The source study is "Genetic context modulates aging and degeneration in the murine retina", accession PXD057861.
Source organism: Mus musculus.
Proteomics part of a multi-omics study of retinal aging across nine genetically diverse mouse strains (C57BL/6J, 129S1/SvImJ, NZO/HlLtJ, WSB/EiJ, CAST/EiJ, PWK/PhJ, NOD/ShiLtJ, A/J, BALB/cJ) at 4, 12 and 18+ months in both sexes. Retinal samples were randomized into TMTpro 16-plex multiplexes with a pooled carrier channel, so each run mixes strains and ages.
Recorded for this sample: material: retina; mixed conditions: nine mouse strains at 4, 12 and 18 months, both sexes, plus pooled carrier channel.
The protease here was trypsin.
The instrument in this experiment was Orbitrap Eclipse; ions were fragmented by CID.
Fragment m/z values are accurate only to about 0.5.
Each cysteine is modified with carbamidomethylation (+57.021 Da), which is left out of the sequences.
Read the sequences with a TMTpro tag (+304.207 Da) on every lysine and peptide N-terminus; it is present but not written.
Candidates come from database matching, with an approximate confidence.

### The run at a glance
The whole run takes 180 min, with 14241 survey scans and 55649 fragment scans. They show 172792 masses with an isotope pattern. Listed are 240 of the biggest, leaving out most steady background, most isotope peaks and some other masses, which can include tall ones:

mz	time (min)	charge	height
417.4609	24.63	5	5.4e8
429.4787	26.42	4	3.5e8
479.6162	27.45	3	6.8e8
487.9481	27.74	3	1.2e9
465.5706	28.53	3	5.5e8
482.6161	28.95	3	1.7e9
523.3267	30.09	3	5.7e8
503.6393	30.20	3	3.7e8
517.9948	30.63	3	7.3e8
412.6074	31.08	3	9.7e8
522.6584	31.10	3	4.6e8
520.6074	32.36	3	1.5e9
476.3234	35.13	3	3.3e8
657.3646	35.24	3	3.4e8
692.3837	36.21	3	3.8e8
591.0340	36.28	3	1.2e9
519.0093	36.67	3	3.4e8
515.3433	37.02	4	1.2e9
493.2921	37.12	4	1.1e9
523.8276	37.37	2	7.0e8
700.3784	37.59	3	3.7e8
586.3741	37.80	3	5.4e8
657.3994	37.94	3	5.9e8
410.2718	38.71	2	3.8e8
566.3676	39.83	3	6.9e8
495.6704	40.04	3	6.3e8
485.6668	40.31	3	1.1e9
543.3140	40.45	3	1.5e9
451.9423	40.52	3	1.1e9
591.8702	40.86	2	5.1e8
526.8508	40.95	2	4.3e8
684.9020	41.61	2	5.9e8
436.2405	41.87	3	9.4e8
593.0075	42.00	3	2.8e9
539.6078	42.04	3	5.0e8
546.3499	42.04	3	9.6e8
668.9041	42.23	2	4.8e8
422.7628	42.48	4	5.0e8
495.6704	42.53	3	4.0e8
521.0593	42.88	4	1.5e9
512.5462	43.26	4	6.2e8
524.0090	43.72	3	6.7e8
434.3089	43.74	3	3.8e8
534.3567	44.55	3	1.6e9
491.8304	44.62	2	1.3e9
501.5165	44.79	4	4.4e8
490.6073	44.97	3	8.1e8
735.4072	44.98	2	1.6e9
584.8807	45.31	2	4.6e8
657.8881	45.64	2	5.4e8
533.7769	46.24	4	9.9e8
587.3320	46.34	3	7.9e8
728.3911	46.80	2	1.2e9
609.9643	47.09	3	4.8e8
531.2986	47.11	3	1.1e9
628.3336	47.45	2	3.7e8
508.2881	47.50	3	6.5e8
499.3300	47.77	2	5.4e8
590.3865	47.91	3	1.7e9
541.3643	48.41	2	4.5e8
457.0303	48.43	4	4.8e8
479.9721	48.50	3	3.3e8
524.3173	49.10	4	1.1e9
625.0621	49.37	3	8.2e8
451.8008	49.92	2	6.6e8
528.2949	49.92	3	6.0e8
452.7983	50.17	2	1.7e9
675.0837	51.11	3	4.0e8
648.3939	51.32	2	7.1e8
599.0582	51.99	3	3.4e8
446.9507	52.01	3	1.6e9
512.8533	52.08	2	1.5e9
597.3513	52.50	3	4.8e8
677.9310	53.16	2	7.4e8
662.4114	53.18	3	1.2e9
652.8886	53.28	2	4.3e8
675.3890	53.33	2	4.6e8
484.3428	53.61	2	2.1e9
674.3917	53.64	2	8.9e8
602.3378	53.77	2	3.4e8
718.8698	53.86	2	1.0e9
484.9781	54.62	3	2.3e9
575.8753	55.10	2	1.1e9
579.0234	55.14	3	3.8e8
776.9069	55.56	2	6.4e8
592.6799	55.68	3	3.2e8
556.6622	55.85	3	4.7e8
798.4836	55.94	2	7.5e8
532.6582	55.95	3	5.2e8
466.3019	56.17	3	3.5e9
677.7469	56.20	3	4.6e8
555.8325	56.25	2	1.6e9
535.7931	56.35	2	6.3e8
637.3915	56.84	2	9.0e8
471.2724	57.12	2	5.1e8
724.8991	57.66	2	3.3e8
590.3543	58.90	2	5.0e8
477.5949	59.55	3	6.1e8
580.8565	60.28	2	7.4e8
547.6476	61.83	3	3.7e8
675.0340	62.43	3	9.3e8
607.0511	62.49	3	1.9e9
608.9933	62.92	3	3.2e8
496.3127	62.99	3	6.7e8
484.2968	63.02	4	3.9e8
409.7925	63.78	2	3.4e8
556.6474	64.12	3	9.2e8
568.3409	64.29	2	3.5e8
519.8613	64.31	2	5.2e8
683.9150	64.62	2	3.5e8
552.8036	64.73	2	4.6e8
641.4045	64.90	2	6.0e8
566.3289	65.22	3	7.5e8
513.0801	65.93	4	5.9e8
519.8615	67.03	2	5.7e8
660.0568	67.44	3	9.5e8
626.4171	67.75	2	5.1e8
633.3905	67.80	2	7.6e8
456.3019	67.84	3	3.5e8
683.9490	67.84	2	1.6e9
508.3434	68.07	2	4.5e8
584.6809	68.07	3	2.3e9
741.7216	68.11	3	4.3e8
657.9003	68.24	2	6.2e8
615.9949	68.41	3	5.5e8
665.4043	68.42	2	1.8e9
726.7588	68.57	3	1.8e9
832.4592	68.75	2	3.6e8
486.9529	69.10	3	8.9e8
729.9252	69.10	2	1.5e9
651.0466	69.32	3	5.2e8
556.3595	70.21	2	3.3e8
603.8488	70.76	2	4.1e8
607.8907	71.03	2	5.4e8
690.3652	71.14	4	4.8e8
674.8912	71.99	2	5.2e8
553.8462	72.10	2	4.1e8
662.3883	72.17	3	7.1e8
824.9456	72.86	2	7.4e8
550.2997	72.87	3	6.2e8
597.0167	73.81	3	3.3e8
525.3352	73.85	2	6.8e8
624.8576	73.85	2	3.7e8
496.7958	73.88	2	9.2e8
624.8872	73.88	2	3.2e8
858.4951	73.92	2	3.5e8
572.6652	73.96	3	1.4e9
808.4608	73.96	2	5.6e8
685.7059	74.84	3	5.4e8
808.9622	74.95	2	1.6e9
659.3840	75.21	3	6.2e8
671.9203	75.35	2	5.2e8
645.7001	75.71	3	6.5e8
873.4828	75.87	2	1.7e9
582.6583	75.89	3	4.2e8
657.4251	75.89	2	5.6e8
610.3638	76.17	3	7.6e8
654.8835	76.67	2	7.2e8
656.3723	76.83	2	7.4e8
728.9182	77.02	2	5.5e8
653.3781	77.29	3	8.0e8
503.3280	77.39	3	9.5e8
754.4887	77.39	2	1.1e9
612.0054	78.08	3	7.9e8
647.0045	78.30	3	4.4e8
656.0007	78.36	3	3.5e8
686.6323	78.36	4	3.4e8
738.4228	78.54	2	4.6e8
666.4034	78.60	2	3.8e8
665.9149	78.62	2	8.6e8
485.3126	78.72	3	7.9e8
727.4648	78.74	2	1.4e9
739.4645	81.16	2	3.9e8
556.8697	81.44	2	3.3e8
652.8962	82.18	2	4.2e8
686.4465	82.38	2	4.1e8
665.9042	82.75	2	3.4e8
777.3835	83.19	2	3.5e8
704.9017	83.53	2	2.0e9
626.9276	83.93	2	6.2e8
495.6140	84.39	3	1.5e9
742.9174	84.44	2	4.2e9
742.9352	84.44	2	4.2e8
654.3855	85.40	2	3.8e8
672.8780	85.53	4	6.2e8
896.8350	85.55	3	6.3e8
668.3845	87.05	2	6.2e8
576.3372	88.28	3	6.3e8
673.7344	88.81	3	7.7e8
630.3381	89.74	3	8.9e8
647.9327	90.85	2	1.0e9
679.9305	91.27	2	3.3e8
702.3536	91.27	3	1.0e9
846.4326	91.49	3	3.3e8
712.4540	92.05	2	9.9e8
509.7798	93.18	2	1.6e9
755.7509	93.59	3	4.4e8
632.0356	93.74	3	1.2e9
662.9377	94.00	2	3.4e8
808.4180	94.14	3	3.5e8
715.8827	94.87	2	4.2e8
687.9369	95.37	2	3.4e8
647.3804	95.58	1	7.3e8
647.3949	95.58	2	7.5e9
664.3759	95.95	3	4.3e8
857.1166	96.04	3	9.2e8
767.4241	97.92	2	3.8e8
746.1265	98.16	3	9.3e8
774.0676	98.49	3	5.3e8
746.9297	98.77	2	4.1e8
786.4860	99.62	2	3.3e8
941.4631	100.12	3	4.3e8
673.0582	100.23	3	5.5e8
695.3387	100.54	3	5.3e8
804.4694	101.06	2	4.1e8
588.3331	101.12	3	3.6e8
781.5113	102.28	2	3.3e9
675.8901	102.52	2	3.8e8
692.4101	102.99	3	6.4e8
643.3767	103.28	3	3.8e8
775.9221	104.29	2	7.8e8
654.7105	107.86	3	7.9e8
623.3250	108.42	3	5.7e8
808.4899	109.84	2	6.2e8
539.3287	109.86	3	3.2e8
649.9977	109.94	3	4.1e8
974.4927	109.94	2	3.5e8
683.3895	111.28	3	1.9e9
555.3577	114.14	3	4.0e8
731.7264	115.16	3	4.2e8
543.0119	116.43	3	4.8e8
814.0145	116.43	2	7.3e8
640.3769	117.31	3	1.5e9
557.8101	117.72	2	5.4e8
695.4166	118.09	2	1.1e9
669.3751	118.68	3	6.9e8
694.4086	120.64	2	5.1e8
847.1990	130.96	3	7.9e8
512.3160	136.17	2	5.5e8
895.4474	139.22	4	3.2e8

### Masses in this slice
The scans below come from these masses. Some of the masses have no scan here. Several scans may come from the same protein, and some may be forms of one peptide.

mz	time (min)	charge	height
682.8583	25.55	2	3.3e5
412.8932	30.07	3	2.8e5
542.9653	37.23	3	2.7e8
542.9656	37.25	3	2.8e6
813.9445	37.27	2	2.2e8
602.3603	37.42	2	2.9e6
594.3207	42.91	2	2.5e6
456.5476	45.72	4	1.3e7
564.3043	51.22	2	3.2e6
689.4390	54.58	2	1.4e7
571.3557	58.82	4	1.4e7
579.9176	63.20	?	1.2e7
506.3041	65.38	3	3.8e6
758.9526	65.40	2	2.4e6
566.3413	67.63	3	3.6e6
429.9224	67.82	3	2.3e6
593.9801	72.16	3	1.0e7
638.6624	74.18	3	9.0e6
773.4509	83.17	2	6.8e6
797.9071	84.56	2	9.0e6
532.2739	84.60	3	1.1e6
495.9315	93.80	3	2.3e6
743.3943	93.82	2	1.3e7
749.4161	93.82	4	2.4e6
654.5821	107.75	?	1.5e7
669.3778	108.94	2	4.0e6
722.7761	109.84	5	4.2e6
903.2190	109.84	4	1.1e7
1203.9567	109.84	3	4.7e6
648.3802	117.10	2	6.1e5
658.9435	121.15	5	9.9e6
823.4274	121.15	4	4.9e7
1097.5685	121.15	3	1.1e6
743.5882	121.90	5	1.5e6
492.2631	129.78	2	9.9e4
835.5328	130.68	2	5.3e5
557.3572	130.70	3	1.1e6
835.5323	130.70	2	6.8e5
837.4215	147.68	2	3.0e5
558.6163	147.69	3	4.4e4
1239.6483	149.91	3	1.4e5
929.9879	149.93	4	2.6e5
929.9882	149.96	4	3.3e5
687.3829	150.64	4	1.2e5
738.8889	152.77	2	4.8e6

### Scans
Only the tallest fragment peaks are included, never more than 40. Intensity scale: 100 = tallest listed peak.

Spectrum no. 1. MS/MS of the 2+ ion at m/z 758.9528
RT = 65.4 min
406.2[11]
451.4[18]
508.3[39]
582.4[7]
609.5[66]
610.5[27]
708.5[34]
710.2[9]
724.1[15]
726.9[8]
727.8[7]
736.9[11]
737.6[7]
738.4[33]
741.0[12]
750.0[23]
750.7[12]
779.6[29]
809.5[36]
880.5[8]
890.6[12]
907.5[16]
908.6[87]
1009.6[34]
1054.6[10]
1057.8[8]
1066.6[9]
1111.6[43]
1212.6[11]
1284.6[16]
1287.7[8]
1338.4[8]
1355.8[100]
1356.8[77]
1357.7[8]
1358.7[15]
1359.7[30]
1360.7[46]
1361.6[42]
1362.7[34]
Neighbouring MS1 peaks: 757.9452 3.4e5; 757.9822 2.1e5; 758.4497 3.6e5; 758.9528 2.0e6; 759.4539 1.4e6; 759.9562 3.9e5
Annotated peaks: y1+ +K (451.4), y2+ +G (508.3), y3+ +T (609.5), y4+ +V (708.5), y5+ +A (779.6), y6+ +Q (907.5), y7+ +F (1054.6), y8+ +G (1111.6), b1+ +T (406.2), b4+ +GFQ (738.4), b5+ +A (809.5), b6+ +V (908.6), b7+ +T (1009.6), b8+ +G (1066.6), a3+ (582.4), a6+ (880.5), b6-H2O+ or y6-NH3+ (890.6), parent-H2O++ (750.0)
Leading candidate: TGFQAVTGK
Confidence: confident, 99%

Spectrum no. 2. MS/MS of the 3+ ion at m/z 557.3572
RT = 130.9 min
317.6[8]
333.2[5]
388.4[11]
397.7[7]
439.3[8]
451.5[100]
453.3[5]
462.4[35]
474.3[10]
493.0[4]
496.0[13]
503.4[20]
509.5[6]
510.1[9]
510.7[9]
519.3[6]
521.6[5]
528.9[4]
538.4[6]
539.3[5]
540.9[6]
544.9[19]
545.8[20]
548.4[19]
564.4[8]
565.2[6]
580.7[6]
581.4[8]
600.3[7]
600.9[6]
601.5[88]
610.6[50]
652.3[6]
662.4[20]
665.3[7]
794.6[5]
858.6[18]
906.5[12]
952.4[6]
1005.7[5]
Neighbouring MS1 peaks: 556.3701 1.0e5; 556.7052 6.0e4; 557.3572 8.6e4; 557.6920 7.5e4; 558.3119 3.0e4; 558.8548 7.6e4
Annotated peaks: y1+ +K (451.5), y2+ +L (564.4), b3+ +MLL (662.4), b5+ +PV (858.6), b6+ +F (1005.7), b6++ (503.4), b8++ +TL (610.6), y4-H2O+ (794.6), y6-H2O++ (496.0), b7-H2O++ (544.9), b8-H2O++ (601.5)
Leading candidate: MLLPVFTLK
Confidence: confident, 99%

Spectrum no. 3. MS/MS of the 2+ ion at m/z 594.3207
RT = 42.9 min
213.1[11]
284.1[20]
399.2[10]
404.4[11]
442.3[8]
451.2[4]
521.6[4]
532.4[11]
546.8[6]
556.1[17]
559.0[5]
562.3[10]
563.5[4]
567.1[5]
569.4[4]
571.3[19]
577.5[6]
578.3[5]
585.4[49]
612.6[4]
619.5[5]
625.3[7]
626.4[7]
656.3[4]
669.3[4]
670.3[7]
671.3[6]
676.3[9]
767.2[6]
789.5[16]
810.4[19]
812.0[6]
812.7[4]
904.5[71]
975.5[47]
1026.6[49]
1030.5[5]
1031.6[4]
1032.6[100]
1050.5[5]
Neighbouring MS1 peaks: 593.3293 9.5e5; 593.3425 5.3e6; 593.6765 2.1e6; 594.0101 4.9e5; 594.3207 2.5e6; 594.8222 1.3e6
Annotated peaks: y2+ +GH (213.1), y3+ +A (284.1), y4+ +D (399.2), y6+ +GL (569.4), y7+ +S (656.3), b1+ +V (404.4), b2+ +Q (532.4), b3+ +S (619.5), b4+ +G (676.3), b5+ +L (789.5), b6+ +D (904.5), b7+ +A (975.5), b8+ +G (1032.6), parent-H2O++ (585.4)
Leading candidate: VQSGLDAGH
Confidence: confident, 99%

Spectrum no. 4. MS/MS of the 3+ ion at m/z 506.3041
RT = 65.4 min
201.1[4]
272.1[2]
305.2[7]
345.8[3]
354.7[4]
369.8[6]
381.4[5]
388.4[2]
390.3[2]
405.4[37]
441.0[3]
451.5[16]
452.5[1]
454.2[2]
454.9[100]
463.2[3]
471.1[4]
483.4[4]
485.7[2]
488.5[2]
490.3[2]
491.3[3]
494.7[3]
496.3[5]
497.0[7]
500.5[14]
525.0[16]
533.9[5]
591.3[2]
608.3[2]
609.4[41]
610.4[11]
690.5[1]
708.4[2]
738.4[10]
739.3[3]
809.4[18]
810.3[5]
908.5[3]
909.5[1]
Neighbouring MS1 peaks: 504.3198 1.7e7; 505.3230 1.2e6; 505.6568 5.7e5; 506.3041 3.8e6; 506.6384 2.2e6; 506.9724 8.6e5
Same neutral mass as scan 1, in a different charge state and at about the same time. The peaks in common include scan 1's b4+, b5+, b6+, y1+, y3+ and y4+.
Annotated peaks: y1+ +K (451.5), y3+ +TG (609.4), y3++ (305.2), y4+ +V (708.4), y4++ (354.7), b2+ +TG (463.2), b4+ +FQ (738.4), b4++ (369.8), b5+ +A (809.4), b5++ (405.4), b6+ +V (908.5), b8++ +TG (533.9), y2-H2O+ (490.3), y2-NH3+ (491.3), y4-H2O++ (345.8), b7-H2O++ (496.3), b8-H2O++ (525.0), parent-H2O+++ (500.5), y1+ 13C (452.5), b4+ 13C (739.3), b5+ 13C (810.3), b6+ 13C (909.5)
Leading candidate: TGFQAVTGK
Confidence: confident, 99%

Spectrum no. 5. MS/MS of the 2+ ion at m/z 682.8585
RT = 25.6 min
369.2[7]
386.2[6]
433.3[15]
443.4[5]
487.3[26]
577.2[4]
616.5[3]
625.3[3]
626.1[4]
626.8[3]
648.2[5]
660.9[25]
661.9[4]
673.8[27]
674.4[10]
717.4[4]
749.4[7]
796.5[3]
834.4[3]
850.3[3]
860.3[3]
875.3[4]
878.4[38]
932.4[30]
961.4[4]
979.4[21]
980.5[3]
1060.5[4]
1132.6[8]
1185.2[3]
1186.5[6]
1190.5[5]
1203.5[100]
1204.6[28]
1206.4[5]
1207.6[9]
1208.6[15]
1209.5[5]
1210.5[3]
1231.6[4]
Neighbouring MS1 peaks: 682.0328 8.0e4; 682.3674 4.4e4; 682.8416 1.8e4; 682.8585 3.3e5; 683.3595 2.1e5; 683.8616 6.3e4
Annotated peaks: y4+ (386.2), y5+ +T (487.3), y7+ +TE (717.4), y9+ +SA (875.3), y10+ +G (932.4), b1+ +Q (433.3), b3+ +GS (577.2), b4+ +A (648.2), b5+ +T (749.4), b6+ +E (878.4), b7+ +T (979.4), b10+ +PGG (1190.5), y4-NH3+ (369.2), b6-H2O+ (860.3), b7-H2O+ (961.4), a6+ (850.3), parent-H2O++ (673.8), b7+ 13C (980.5)
Leading candidate: QGSATETPGGR
Confidence: confident, 99%

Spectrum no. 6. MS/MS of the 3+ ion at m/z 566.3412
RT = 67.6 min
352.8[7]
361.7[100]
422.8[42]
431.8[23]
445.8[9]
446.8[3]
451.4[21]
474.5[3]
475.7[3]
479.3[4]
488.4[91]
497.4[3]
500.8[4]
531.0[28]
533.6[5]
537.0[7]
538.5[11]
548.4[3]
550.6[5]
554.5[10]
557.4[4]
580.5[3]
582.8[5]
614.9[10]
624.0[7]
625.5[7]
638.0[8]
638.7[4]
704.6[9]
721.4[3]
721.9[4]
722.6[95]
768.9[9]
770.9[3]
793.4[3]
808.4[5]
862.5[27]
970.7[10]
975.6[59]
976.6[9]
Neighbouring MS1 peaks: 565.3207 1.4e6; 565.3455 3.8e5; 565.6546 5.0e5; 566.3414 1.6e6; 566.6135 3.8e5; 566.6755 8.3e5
Annotated peaks: y1+ +K (451.4), y2+ +S (538.5), y3+ +S (625.5), y4+ +P (722.6), y4++ (361.7), y7++ +TGL (497.4), b4+ (704.6), b6+ +TG (862.5), b6++ (431.8), b7+ +L (975.6), b7++ (488.4), b8++ +P (537.0), b10++ +SS (624.0), b6-H2O++ (422.8), b10-H2O++ (614.9), b7+ 13C (976.6)
Leading candidate: TNLATGLPSSK
Confidence: confident, 99%

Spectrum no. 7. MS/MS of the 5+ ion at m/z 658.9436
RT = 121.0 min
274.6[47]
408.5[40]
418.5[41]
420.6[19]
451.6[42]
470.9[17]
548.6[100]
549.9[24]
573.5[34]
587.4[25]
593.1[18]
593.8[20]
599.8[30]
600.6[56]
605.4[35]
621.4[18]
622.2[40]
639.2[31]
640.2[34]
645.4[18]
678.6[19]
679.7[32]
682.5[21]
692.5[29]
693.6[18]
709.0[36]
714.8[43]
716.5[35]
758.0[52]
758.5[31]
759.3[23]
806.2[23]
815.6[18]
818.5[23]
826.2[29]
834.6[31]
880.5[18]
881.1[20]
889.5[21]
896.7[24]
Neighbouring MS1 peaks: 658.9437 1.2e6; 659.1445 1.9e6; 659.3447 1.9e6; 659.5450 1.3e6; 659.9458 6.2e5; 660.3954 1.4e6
Annotated peaks: y1+ +K (451.6), y2+ +P (548.6), y3+ +G (605.4), y4+ +S (692.5), y5++ +F (420.6), y6++ +T (470.9), y8++ +ML (593.1), y9++ +G (621.4), b1+ +L (418.5), b4+ +PSN (716.5), b5+ +V (815.6), y3-H2O+ (587.4)
Leading candidate: LPSNVDQSALSCSLSADGMLTFSGPK
Confidence: confident, 99%

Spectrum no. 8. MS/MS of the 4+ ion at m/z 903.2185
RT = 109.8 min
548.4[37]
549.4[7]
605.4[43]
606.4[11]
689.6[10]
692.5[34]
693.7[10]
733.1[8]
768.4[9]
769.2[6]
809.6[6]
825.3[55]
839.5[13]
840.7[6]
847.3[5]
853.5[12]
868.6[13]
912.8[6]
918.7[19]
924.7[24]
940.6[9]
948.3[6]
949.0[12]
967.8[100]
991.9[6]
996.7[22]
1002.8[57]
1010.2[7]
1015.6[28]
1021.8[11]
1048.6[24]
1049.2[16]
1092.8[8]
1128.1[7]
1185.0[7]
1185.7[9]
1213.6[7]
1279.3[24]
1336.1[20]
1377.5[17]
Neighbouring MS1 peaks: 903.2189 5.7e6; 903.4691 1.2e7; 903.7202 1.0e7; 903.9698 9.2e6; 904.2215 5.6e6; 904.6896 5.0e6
Relative to scan 7, this peptide measures about 319.16 Da heavier. Shared peaks include scan 7's y2+, y3+ and y4+.
Annotated peaks: y2+ +PK (548.4), y3+ +G (605.4), y4+ +S (692.5), y5+ +F (839.5), y6+ +T (940.6), b9++ (689.6), b10++ +S (733.1), b11++ +A (768.4), b12++ +L (825.3), b13++ +S (868.6), b15++ +CS (991.9), b19++ (1185.0), b20++ +G (1213.6), b16++ or y27+++ (1048.6), b21++ or y22-H2O++ (1279.3), b22++ or y23-H2O++ (1336.1), y2+ 13C (549.4)
Leading candidate: YRLPSNVDQSALSCSLSADGMLTFSGPK
Confidence: confident, 99%

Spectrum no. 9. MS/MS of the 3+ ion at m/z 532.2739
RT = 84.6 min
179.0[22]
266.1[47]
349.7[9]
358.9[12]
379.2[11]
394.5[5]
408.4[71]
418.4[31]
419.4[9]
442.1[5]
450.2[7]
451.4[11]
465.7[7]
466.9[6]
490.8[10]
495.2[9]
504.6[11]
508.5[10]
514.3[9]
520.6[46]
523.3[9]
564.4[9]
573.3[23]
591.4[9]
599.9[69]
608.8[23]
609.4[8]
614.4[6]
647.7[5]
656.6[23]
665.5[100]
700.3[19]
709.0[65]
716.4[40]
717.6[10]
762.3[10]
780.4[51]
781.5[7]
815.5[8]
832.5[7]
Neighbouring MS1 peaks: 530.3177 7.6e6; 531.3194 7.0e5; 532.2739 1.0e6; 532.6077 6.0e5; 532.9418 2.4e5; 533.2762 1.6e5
Against scan 7, the neutral mass is about 1695.88 Da lighter. The peaks in common include that scan's b1+, b4+ and b5+.
Annotated peaks: y1+ +C (179.0), y2+ +S (266.1), y3+ +L (379.2), y4+ +A (450.2), y7+ +DQS (780.4), b1+ +L (418.4), b4+ +PSN (716.4), b4++ (358.9), b5+ +V (815.5), b5++ (408.4), b8++ +DQS (573.3), b9++ +A (608.8), b11++ +LS (709.0), b8-H2O++ (564.4), b9-H2O++ (599.9), b10-H2O++ (656.6), b10++ or y6+ (665.5), b1+ 13C (419.4), b4+ 13C (717.6), y7+ 13C (781.5)
Leading candidate: LPSNVDQSALSC
Confidence: confident, 99%

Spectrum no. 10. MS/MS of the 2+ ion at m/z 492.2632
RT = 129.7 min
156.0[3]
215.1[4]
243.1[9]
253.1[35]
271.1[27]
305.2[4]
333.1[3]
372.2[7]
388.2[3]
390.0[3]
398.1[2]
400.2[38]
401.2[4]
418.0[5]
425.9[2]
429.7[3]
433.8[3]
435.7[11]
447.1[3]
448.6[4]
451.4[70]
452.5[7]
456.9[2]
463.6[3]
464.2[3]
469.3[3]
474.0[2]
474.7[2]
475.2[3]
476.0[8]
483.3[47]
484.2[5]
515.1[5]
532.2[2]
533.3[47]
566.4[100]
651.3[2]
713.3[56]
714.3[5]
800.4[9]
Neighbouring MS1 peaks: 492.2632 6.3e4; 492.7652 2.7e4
Annotated peaks: none
Leading candidate: none found

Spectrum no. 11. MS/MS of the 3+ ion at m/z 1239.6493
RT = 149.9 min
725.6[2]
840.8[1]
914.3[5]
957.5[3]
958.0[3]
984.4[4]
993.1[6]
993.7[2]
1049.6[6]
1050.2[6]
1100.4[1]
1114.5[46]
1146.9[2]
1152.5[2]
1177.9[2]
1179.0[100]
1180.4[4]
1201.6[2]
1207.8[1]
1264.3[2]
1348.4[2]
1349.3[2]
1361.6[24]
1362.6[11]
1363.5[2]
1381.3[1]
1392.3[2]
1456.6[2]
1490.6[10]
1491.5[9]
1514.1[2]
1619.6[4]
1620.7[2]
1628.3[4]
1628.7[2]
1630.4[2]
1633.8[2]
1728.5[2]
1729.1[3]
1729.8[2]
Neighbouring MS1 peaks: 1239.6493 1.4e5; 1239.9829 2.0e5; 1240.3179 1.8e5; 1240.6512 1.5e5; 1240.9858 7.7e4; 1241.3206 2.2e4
Annotated peaks: y13+ (1361.6), y14+ +E (1490.6), y15+ +E (1619.6), b7++ (725.6), b10++ +TEF (914.3), b11++ +S (957.5), b12++ +A (993.1), b13++ +L (1049.6), b14++ +E (1114.5), b15++ +E (1179.0), b24++ (1628.3), b26++ +SL (1728.5), y13+ 13C (1362.6), y14+ 13C (1491.5), y15+ 13C (1620.7)
Leading candidate: FLKPLIETEFSALEEPGGESELTESLQD
Confidence: confident, 99%

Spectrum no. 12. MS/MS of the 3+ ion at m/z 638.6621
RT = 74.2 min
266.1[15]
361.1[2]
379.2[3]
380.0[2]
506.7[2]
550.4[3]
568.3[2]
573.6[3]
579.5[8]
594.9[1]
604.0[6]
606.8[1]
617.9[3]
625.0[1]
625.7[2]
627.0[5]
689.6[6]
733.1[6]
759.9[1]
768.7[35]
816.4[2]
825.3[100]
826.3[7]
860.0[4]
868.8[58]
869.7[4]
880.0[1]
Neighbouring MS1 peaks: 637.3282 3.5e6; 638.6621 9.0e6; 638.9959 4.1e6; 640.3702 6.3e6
Relative to scan 9, this peptide measures about 319.16 Da heavier. Recurring here: scan 9's y2+ and y3+. Moved by the same mass, divided by the ion's charge: that scan's b8++ to 733.1 (b10++ here), b9++ to 768.7 (b11++ here), b11++ to 868.8 (b13++ here).
Annotated peaks: y2+ +SC (266.1), y3+ +L (379.2), b9++ (689.6), b10++ +S (733.1), b11++ +A (768.7), b12++ +L (825.3), b13++ +S (868.8), y3-H2O+ (361.1)
Leading candidate: YRLPSNVDQSALSC
Confidence: confident, 99%

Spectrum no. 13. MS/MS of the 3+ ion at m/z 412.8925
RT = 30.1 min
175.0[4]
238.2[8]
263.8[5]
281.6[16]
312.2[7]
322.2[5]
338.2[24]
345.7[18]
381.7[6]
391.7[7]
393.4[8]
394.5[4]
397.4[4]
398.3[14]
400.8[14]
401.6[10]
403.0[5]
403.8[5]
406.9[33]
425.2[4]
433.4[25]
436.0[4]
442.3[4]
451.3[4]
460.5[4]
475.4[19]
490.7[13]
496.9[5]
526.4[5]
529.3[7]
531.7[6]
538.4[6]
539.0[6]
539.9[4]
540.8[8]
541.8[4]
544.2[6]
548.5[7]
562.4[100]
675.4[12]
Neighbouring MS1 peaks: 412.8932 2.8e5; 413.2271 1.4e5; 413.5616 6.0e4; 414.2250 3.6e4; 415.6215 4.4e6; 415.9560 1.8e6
Annotated peaks: y3+ +HYR (475.4), y6++ +ELS (403.0), b1+ +Q (433.4), y2+ or y5++ (338.2), b2+ or y4+ (562.4), y5+ or b3+ (675.4), parent-H2O+++ (406.9)
Leading candidate: QELSHYR
Confidence: confident, 99%

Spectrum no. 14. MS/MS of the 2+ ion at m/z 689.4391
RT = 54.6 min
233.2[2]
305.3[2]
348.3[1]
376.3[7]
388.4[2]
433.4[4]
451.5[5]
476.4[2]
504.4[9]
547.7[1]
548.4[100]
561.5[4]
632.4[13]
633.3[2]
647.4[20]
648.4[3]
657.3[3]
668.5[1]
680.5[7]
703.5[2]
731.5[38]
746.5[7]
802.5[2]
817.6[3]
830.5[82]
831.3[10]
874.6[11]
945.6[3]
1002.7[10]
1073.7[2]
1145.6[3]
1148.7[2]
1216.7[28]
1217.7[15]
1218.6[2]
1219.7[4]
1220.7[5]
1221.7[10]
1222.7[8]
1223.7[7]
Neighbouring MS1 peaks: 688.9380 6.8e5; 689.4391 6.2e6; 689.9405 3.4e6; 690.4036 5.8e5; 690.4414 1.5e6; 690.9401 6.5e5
Annotated peaks: y1+ +K (451.5), y2+ +P (548.4), y3+ +V (647.4), y4+ +V (746.5), y5+ +A (817.6), y6+ +G (874.6), y7+ +A (945.6), y8+ +G (1002.7), b1+ +A (376.3), b3+ +GA (504.4), b4+ +G (561.5), b5+ +A (632.4), b6+ +V (731.5), b7+ +V (830.5), a1+ (348.3), a3+ (476.4), a6+ (703.5), parent-H2O++ (680.5), b5+ 13C (633.3), y3+ 13C (648.4)
Leading candidate: AGAGAVVPK
Confidence: confident, 99%

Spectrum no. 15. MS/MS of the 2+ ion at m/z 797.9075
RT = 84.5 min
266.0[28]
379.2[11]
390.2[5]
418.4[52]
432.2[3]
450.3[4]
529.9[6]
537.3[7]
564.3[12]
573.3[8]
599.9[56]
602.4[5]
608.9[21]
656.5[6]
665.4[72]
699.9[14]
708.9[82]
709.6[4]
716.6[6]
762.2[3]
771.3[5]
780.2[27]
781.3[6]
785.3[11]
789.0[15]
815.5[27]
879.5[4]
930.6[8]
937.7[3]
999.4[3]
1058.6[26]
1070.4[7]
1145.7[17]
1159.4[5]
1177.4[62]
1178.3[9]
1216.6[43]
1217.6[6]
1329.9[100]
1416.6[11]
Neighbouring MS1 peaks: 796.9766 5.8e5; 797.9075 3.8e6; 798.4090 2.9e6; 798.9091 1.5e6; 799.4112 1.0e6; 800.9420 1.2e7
The same neutral mass as scan 9, in a different charge state and at about the same time. The peaks in common include that scan's b1+, b4+, b5+, y2+, y3+, y4+ and y7+.
Annotated peaks: y2+ +SC (266.0), y3+ +L (379.2), y4+ +A (450.3), y5+ +S (537.3), y6+ +Q (665.4), y7+ +D (780.2), y8+ +V (879.5), y11+ +PSN (1177.4), b1+ +L (418.4), b3+ +PS (602.4), b4+ +N (716.6), b5+ +V (815.5), b6+ +D (930.6), b7+ +Q (1058.6), b8+ +S (1145.7), b9+ +A (1216.6), b10+ +L (1329.9), b11+ +S (1416.6), y4-H2O+ (432.2), y7-H2O+ (762.2), y11-H2O+ (1159.4), a1+ (390.2), parent-H2O++ (789.0), y7+ 13C (781.3), y11+ 13C (1178.3), b9+ 13C (1217.6)
Leading candidate: LPSNVDQSALSC
Confidence: confident, 99%

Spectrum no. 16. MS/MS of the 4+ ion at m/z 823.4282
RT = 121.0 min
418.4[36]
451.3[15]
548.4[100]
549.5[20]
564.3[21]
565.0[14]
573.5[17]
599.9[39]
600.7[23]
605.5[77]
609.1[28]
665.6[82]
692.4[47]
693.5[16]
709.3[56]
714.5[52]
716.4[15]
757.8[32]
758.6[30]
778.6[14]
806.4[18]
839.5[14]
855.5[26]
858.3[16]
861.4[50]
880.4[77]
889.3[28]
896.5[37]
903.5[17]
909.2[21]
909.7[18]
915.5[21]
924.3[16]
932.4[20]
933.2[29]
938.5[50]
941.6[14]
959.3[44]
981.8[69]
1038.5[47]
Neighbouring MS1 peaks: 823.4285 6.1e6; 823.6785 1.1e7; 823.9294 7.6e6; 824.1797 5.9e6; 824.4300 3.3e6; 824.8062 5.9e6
The same neutral mass as scan 7, at another charge and at about the same time. Recurring here: that scan's b1+, b4+, y1+, y2+, y3+ and y4+.
Annotated peaks: y1+ +K (451.3), y2+ +P (548.4), y3+ +G (605.5), y4+ +S (692.4), y5+ +F (839.5), y11++ (714.5), y14++ +SLS (858.3), y16++ +SC (981.8), y17++ +L (1038.5), b1+ +L (418.4), b4+ +PSN (716.4), b14++ (889.3), b16-H2O++ (959.3), y2+ 13C (549.5), y4+ 13C (693.5)
Leading candidate: LPSNVDQSALSCSLSADGMLTFSGPK
Confidence: fairly confident, 90%

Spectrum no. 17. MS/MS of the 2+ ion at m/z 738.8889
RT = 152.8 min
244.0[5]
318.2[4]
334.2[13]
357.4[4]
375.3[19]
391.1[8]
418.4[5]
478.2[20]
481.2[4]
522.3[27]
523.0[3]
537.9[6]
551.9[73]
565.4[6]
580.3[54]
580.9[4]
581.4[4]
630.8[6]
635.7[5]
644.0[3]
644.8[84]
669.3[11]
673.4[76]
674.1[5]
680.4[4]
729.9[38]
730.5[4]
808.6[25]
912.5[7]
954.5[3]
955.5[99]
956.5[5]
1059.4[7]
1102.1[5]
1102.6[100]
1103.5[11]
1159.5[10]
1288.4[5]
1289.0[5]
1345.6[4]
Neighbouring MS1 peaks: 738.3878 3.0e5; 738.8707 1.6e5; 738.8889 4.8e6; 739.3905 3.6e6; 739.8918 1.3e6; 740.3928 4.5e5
Annotated peaks: y3+ +EGL (318.2), y4+ +G (375.3), y5+ +F (522.3), y6+ +F (669.3), y8+ +DQ (912.5), y9+ +F (1059.4), b1+ +L (418.4), b2+ +F (565.4), b3+ +D (680.4), b4+ +Q (808.6), b5+ +F (955.5), b6+ +F (1102.6), b7+ +G (1159.5), b9+ +EG (1345.6), y4-H2O+ (357.4), parent-H2O++ (729.9), b5+ 13C (956.5), b6+ 13C (1103.5)
Leading candidate: LFDQFFGEGL
Confidence: confident, 99%

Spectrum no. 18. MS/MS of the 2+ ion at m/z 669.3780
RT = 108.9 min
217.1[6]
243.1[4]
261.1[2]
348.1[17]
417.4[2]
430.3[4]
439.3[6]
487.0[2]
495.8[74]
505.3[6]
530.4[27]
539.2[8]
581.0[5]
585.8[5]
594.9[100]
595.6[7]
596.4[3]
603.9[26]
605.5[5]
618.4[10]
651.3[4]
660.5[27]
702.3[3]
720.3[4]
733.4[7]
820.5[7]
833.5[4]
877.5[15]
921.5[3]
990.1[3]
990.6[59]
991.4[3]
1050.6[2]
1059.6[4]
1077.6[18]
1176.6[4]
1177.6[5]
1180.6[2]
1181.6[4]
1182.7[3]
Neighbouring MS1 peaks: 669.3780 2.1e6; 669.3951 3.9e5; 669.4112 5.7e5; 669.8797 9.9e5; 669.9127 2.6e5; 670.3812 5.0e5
Annotated peaks: y2+ +EL (261.1), y3+ +S (348.1), y6+ +SGI (605.5), y7+ +D (720.3), y8+ +L (833.5), b2+ +TV (505.3), b3+ +L (618.4), b4+ +D (733.4), b5+ +S (820.5), b6+ +G (877.5), b7+ +I (990.6), b8+ +S (1077.6), y2-H2O+ (243.1), y7-H2O+ (702.3), b8-H2O+ (1059.6), parent-H2O++ (660.5), b7+ 13C (991.4)
Leading candidate: TVLDSGISEL
Confidence: confident, 99%

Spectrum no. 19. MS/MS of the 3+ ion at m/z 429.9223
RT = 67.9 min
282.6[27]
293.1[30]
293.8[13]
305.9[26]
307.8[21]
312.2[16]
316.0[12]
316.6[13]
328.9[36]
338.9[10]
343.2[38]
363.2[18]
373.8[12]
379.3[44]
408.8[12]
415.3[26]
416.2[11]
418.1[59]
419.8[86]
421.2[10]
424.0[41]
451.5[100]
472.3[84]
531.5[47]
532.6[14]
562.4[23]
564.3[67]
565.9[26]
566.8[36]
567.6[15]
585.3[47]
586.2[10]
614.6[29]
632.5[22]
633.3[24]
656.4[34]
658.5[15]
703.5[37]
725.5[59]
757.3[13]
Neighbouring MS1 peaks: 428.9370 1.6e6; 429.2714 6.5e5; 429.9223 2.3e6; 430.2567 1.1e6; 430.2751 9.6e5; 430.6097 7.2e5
Annotated peaks: y2+ +HR (312.2), y3+ +C (472.3), y4+ +L (585.3), y4++ (293.1), y5+ +A (656.4), y5++ (328.9), y6+ +T (757.3), y6++ (379.3), b2+ +IL (531.5), b3+ +T (632.5), b4+ +A (703.5), b5++ +L (408.8), parent-H2O+++ (424.0), b2+ 13C (532.6), y4+ 13C (586.2)
Leading candidate: ILTALCHR
Confidence: confident, 99%

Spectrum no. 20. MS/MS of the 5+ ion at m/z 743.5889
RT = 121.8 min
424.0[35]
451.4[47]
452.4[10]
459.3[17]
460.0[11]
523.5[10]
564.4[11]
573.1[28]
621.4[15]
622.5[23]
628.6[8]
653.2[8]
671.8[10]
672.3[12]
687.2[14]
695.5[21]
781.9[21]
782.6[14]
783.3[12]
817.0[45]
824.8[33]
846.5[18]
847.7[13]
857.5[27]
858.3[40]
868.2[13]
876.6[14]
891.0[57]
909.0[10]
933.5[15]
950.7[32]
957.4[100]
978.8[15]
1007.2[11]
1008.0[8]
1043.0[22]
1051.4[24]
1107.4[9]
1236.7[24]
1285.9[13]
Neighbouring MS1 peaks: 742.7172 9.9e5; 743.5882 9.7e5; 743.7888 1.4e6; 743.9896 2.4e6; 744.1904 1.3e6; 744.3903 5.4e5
Annotated peaks: y1+ +K (451.4), y2+ +I (564.4), y3+ +G (621.4), y5+ +PQ (846.5), y5++ (424.0), y6++ +A (459.3), y7++ +Q (523.5), y8++ +V (573.1), y9++ +V (622.5), y10++ +E (687.2), b7++ (628.6), b10++ +PPL (782.6), b12++ +ST (876.6), b14++ +FG (978.8), b15++ +G (1007.2), b17++ +AE (1107.4), b20++ +EEV (1285.9), b4-H2O+ (857.5)
Leading candidate: FMEYPHFPPLSTFGGAEEEVVQAPQGIK
Confidence: confident, 99%

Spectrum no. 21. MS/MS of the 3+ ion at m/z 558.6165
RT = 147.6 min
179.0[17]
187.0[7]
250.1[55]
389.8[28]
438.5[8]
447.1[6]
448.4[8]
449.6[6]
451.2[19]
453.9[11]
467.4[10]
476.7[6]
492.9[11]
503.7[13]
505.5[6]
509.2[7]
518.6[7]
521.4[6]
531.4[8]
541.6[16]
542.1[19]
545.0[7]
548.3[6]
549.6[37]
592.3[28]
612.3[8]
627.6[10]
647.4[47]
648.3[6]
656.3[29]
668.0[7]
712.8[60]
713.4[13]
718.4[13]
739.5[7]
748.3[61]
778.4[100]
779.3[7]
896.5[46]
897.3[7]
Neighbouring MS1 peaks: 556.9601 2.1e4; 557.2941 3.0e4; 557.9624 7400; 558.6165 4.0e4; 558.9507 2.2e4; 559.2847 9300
Annotated peaks: y1+ +C (179.0), y2+ +A (250.1), y8+ (896.5), b3+ +SSL (592.3), b4+ +W (778.4), b4++ (389.8), b6++ +PM (503.7), b8++ +TF (627.6), b9++ +G (656.3), b10++ +L (712.8), b11++ +A (748.3), b9-H2O++ (647.4), b11-H2O++ (739.5), a2+ (451.2), b4+ 13C (779.3), y8+ 13C (897.3)
Leading candidate: SSLWPMTFGLAC
Confidence: fairly confident, 90%

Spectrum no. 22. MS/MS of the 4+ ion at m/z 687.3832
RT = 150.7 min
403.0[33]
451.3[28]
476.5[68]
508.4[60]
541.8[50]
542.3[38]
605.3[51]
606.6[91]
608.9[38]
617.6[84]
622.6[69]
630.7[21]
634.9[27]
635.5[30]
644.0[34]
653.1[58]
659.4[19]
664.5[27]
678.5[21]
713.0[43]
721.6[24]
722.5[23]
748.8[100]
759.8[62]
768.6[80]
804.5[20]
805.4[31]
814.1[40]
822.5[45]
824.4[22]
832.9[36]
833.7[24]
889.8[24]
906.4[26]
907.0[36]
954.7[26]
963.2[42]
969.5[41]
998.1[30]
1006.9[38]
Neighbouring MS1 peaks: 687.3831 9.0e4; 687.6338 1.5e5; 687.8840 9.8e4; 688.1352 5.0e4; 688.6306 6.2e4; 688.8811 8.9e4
Annotated peaks: y1+ +K (451.3), y2+ +G (508.4), y3+ +N (622.6), y10++ (653.1), y13++ +GSS (768.6), y14++ +E (832.9), y15++ +L (889.8), b3+ +MWV (721.6), b5+ +TF (969.5), b9++ (678.5), b12++ +SAL (814.1), b14++ +NA (906.4), b4-H2O+ or y5-H2O+ (804.5), y5+ or b4+ (822.5), y16++ or b15++ (963.2), b16++ or y7+ (1006.9)
Leading candidate: MWVTFLEGSSALNALSLNGK
Confidence: confident, 99%

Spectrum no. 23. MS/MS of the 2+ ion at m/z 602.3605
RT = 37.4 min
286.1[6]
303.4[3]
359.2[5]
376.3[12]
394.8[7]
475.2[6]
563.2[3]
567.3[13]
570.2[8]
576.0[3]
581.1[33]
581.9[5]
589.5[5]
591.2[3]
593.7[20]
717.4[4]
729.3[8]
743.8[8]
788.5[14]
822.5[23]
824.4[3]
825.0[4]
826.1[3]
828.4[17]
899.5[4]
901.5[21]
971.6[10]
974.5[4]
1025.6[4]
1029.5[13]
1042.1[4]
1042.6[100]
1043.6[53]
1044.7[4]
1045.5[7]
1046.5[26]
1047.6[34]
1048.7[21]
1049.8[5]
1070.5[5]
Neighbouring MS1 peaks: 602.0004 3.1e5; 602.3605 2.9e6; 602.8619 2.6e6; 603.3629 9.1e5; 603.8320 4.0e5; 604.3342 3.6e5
Annotated peaks: y6+ (729.3), y7+ +V (828.4), b1+ +A (376.3), b2+ +V (475.2), b4+ +NQ (717.4), b5+ +A (788.5), b6+ +I (901.5), b7+ +Q (1029.5), y2-NH3+ (286.1), parent-H2O++ (593.7)
Leading candidate: AVNQAIQR
Confidence: confident, 99%

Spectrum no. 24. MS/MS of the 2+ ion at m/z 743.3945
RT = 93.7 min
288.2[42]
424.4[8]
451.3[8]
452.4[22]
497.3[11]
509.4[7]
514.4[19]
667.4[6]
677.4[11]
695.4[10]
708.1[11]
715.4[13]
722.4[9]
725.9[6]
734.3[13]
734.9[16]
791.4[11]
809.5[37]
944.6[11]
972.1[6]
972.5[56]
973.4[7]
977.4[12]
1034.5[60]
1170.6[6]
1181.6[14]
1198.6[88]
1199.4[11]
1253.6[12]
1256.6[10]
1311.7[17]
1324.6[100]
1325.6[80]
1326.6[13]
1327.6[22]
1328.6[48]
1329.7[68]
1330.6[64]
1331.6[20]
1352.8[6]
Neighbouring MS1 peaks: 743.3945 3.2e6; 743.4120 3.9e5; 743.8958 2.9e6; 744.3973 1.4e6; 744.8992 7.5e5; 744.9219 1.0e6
Annotated peaks: y2+ +IR (288.2), y4+ +PE (514.4), y6+ +NY (791.4), y7+ +W (977.4), y8+ +G (1034.5), b1+ +F (452.4), b2+ +G (509.4), b3+ +W (695.4), b4+ +N (809.5), b5+ +Y (972.5), b7+ +PE (1198.6), b8+ +I (1311.7), y4-NH3+ (497.3), b7-NH3+ (1181.6), a1+ (424.4), a3+ (667.4), a5+ (944.6), a7+ (1170.6), y5+ or b3-H2O+ (677.4), parent-H2O++ (734.3), b5+ 13C (973.4), b7+ 13C (1199.4)
Leading candidate: FGWNYPEIR
Confidence: confident, 99%

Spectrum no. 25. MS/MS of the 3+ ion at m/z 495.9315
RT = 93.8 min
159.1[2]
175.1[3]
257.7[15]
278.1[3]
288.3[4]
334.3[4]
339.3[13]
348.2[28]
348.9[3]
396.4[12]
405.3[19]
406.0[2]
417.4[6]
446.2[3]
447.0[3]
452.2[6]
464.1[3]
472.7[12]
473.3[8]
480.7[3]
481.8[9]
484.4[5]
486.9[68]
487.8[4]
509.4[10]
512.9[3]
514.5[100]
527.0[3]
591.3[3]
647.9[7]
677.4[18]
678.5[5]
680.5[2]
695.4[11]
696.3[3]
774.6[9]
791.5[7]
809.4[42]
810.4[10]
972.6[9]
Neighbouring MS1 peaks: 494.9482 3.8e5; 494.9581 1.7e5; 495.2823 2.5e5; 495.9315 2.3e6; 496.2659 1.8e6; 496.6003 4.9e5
The same neutral mass as scan 24, at another charge and at about the same time. Shared peaks include that scan's b1+, b2+, b3+, b4+, b5+, y2+ and y4+.
Annotated peaks: y1+ +R (175.1), y2+ +I (288.3), y3+ +E (417.4), y4+ +P (514.5), y4++ (257.7), y5+ +Y (677.4), y5++ (339.3), b1+ +F (452.2), b2+ +G (509.4), b3+ +W (695.4), b3++ (348.2), b4+ +N (809.4), b4++ (405.3), b5+ +Y (972.6), b5++ (486.9), y6++ or b4-H2O++ (396.4), immonium W (159.1), y5+ 13C (678.5), b3+ 13C (696.3), b4+ 13C (810.4)
Leading candidate: FGWNYPEIR
Confidence: confident, 99%

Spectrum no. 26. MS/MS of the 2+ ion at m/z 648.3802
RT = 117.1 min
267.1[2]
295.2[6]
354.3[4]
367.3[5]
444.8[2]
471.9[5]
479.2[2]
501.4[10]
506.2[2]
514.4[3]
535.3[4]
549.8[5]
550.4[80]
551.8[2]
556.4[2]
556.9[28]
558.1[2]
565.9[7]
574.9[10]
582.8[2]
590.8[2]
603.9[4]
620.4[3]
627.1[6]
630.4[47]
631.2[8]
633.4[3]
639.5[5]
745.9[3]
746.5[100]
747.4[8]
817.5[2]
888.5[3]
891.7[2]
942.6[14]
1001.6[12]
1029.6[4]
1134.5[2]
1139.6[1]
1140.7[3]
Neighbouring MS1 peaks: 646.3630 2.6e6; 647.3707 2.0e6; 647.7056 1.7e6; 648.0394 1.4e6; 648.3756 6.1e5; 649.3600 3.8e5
Annotated peaks: y3+ +STF (354.3), y5+ +PV (550.4), b4+ (633.4), b5+ +I (746.5), b7+ +PV (942.6), b8+ +S (1029.6), a8+ (1001.6), parent-H2O++ (639.5), b5+ 13C (747.4)
Leading candidate: GLSAIPVSTF
Confidence: leaning, 70%

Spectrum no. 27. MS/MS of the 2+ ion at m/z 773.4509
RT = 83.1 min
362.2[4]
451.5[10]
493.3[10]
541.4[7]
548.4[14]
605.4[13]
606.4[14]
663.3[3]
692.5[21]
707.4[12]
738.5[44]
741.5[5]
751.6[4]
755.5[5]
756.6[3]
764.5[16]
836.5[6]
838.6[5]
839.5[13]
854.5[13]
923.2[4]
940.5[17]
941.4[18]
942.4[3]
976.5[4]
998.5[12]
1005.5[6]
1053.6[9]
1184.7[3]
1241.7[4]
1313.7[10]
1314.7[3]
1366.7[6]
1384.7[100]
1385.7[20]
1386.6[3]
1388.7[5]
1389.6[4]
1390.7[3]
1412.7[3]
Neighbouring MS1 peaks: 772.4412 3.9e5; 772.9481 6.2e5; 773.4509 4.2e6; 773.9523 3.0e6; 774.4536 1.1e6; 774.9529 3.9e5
Relative to scan 7, this peptide measures about 1744.79 Da lighter. Recurring here: that scan's y2+, y3+ and y4+.
Annotated peaks: y2+ +PK (548.4), y3+ +G (605.4), y4+ +S (692.5), y5+ +F (839.5), y6+ +T (940.5), y7+ +L (1053.6), y8+ +M (1184.7), b1+ +G (362.2), b2+ +M (493.3), b3+ +L (606.4), b4+ +T (707.4), b5+ +F (854.5), b6+ +S (941.4), b7+ +G (998.5), b5-H2O+ (836.5), parent-H2O++ (764.5), b6+ 13C (942.4)
Leading candidate: GMLTFSGPK
Confidence: confident, 99%

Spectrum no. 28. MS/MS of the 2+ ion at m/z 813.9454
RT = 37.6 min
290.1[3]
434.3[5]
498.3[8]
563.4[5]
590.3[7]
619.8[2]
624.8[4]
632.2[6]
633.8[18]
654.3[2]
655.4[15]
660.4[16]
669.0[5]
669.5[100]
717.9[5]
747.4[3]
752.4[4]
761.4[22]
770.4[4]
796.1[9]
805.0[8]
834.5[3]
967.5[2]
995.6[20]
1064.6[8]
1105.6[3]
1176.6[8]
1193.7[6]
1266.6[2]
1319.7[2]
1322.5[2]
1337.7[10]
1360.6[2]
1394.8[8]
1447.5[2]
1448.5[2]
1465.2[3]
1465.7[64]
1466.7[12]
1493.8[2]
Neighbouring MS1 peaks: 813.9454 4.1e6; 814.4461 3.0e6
Annotated peaks: y3+ +PSS (290.1), y7+ (632.2), y9+ +EK (1193.7), b1+ +E (434.3), b2+ +E (563.4), b3+ +K (995.6), b5++ +PS (590.3), b6+ +S (1266.6), b6++ (633.8), b7+ +A (1337.7), b7++ (669.5), b8++ +P (717.9), b9++ +S (761.4), y9-NH3+ (1176.6), b7-H2O+ (1319.7), b7-H2O++ (660.4), a3+ (967.5), a9+ (1493.8), parent-H2O++ (805.0)
Leading candidate: EEKPSSAPSS
Confidence: confident, 99%

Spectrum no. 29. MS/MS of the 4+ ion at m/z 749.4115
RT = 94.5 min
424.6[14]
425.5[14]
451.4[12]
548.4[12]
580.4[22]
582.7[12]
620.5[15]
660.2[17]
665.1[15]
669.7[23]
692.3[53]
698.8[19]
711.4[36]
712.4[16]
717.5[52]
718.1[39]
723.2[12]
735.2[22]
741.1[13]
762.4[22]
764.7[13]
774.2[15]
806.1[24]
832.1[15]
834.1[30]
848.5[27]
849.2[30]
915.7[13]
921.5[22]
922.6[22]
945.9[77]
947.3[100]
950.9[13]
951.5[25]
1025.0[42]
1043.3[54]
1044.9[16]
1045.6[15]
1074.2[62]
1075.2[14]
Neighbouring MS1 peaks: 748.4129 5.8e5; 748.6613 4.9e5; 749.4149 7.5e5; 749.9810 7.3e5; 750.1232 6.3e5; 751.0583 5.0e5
Annotated peaks: y1+ +K (451.4), y2+ +E (580.4), y3+ +M (711.4), y4+ +H (848.5), y5+ +V (947.3), y8++ +YAF (665.1), y12+++ (692.3), b5+ (921.5), b9++ (834.1), b10++ +Y (915.7), b11++ +A (950.9), b12++ +F (1025.0), b13++ +V (1074.2), b14+++ +H (762.4), b16+++ +ME (849.2), y3+ 13C (712.4)
Leading candidate: VIECDVVKDYAFVHMEK
Confidence: confident, 99%

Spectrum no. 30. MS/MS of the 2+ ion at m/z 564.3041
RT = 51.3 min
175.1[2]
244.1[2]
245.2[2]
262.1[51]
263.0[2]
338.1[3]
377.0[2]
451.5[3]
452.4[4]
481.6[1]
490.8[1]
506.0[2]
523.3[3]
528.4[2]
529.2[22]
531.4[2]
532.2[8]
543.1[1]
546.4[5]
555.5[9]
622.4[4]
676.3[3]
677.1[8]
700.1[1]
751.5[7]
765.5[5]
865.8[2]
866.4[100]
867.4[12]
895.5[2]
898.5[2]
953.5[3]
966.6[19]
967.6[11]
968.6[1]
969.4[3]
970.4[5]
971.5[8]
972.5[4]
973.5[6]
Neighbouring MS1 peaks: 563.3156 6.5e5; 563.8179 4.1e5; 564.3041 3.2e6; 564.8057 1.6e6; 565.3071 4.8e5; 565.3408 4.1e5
Annotated peaks: y1+ +R (175.1), y2+ +S (262.1), y3+ +D (377.0), y6+ +AVE (676.3), b1+ +F (452.4), b2+ +A (523.3), b3+ +V (622.4), b4+ +E (751.5), b5+ +D (866.4), b6+ +S (953.5), y2-H2O+ (244.1), parent-H2O++ (555.5), b5+ 13C (867.4)
Leading candidate: FAVEDSR
Confidence: confident, 99%

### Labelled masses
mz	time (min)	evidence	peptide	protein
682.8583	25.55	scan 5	QGSATETPGGR	Lbhd1
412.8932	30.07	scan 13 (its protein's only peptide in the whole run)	QELSHYR	Dbp (rests on one peptide)
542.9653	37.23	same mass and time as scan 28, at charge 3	EEKPSSAPSS	Cryaa
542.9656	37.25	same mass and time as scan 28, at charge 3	EEKPSSAPSS	Cryaa
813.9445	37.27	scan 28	EEKPSSAPSS	Cryaa
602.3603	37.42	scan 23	AVNQAIQR	Bbs2
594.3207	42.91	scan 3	VQSGLDAGH	Cryaa
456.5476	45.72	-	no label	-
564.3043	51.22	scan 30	FAVEDSR	Tnr
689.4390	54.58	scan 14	AGAGAVVPK	Ndufs7
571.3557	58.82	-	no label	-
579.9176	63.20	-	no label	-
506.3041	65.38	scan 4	TGFQAVTGK	Eif2s2
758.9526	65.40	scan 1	TGFQAVTGK	Eif2s2
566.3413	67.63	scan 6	TNLATGLPSSK	Tmem230
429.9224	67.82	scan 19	ILTALCHR	Baz1b
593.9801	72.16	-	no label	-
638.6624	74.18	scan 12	YRLPSNVDQSALSC	Cryaa
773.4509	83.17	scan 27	GMLTFSGPK	Cryaa
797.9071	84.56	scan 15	LPSNVDQSALSC	Cryaa
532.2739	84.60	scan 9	LPSNVDQSALSC	Cryaa
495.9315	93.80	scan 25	FGWNYPEIR	Cnga1
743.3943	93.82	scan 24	FGWNYPEIR	Cnga1
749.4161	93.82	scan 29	VIECDVVKDYAFVHMEK	Rbm14
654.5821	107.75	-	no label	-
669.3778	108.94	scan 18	TVLDSGISEL	Cryaa
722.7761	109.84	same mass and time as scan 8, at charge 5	YRLPSNVDQSALSCSLSADGMLTFSGPK	Cryaa
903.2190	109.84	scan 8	YRLPSNVDQSALSCSLSADGMLTFSGPK	Cryaa
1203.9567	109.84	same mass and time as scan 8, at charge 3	YRLPSNVDQSALSCSLSADGMLTFSGPK	Cryaa
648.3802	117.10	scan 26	GLSAIPVSTF (uncertain)	Kyat1, if the peptide is right
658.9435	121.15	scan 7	LPSNVDQSALSCSLSADGMLTFSGPK	Cryaa
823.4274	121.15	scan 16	LPSNVDQSALSCSLSADGMLTFSGPK	Cryaa
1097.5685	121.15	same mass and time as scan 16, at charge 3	LPSNVDQSALSCSLSADGMLTFSGPK	Cryaa
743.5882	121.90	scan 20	FMEYPHFPPLSTFGGAEEEVVQAPQGIK	Lbhd1
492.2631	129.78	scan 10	no label	-
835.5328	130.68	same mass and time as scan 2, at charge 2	MLLPVFTLK	Bbs2
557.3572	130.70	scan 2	MLLPVFTLK	Bbs2
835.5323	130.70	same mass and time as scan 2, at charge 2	MLLPVFTLK	Bbs2
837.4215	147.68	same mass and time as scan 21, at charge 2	SSLWPMTFGLAC	Ndufs7
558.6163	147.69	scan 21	SSLWPMTFGLAC	Ndufs7
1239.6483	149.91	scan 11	FLKPLIETEFSALEEPGGESELTESLQD	Cnga1
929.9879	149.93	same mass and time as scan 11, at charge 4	FLKPLIETEFSALEEPGGESELTESLQD	Cnga1
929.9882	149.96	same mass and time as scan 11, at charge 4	FLKPLIETEFSALEEPGGESELTESLQD	Cnga1
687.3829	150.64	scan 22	MWVTFLEGSSALNALSLNGK	Synj1
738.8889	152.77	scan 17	LFDQFFGEGL	Cryaa

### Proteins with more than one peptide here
- Scans 2 and 23: 2 peptides of BBSome complex member BBS2 (Bbs2, Q9CWF6). These scans cover residues 1-9 and 674-681 of its 721 residues.
- Scans 3, 7, 8, 9, 12, 15, 16, 17, 18, 27 and 28: 9 peptides of Alpha-crystallin A chain (Cryaa, P24622). These scans cover residues 22-31, 55-64, 141-177 and 187-196 of its 196 residues.
- Scans 5 and 20: 2 peptides of LBH domain containing 1 (Lbhd1, A0A087WPA0). These scans cover residues 162-200 of its 259 residues.
- Scans 11, 24 and 25: 2 peptides of Cyclic nucleotide-gated channel alpha-1 (Cnga1, P29974). These scans cover residues 255-263 and 657-684 of its 684 residues.
- Scans 14 and 21: 2 peptides of NADH dehydrogenase [ubiquinone] iron-sulfur protein 7, mitochondrial (Ndufs7, Q9DC70). These scans cover residues 54-62 and 88-99 of its 224 residues.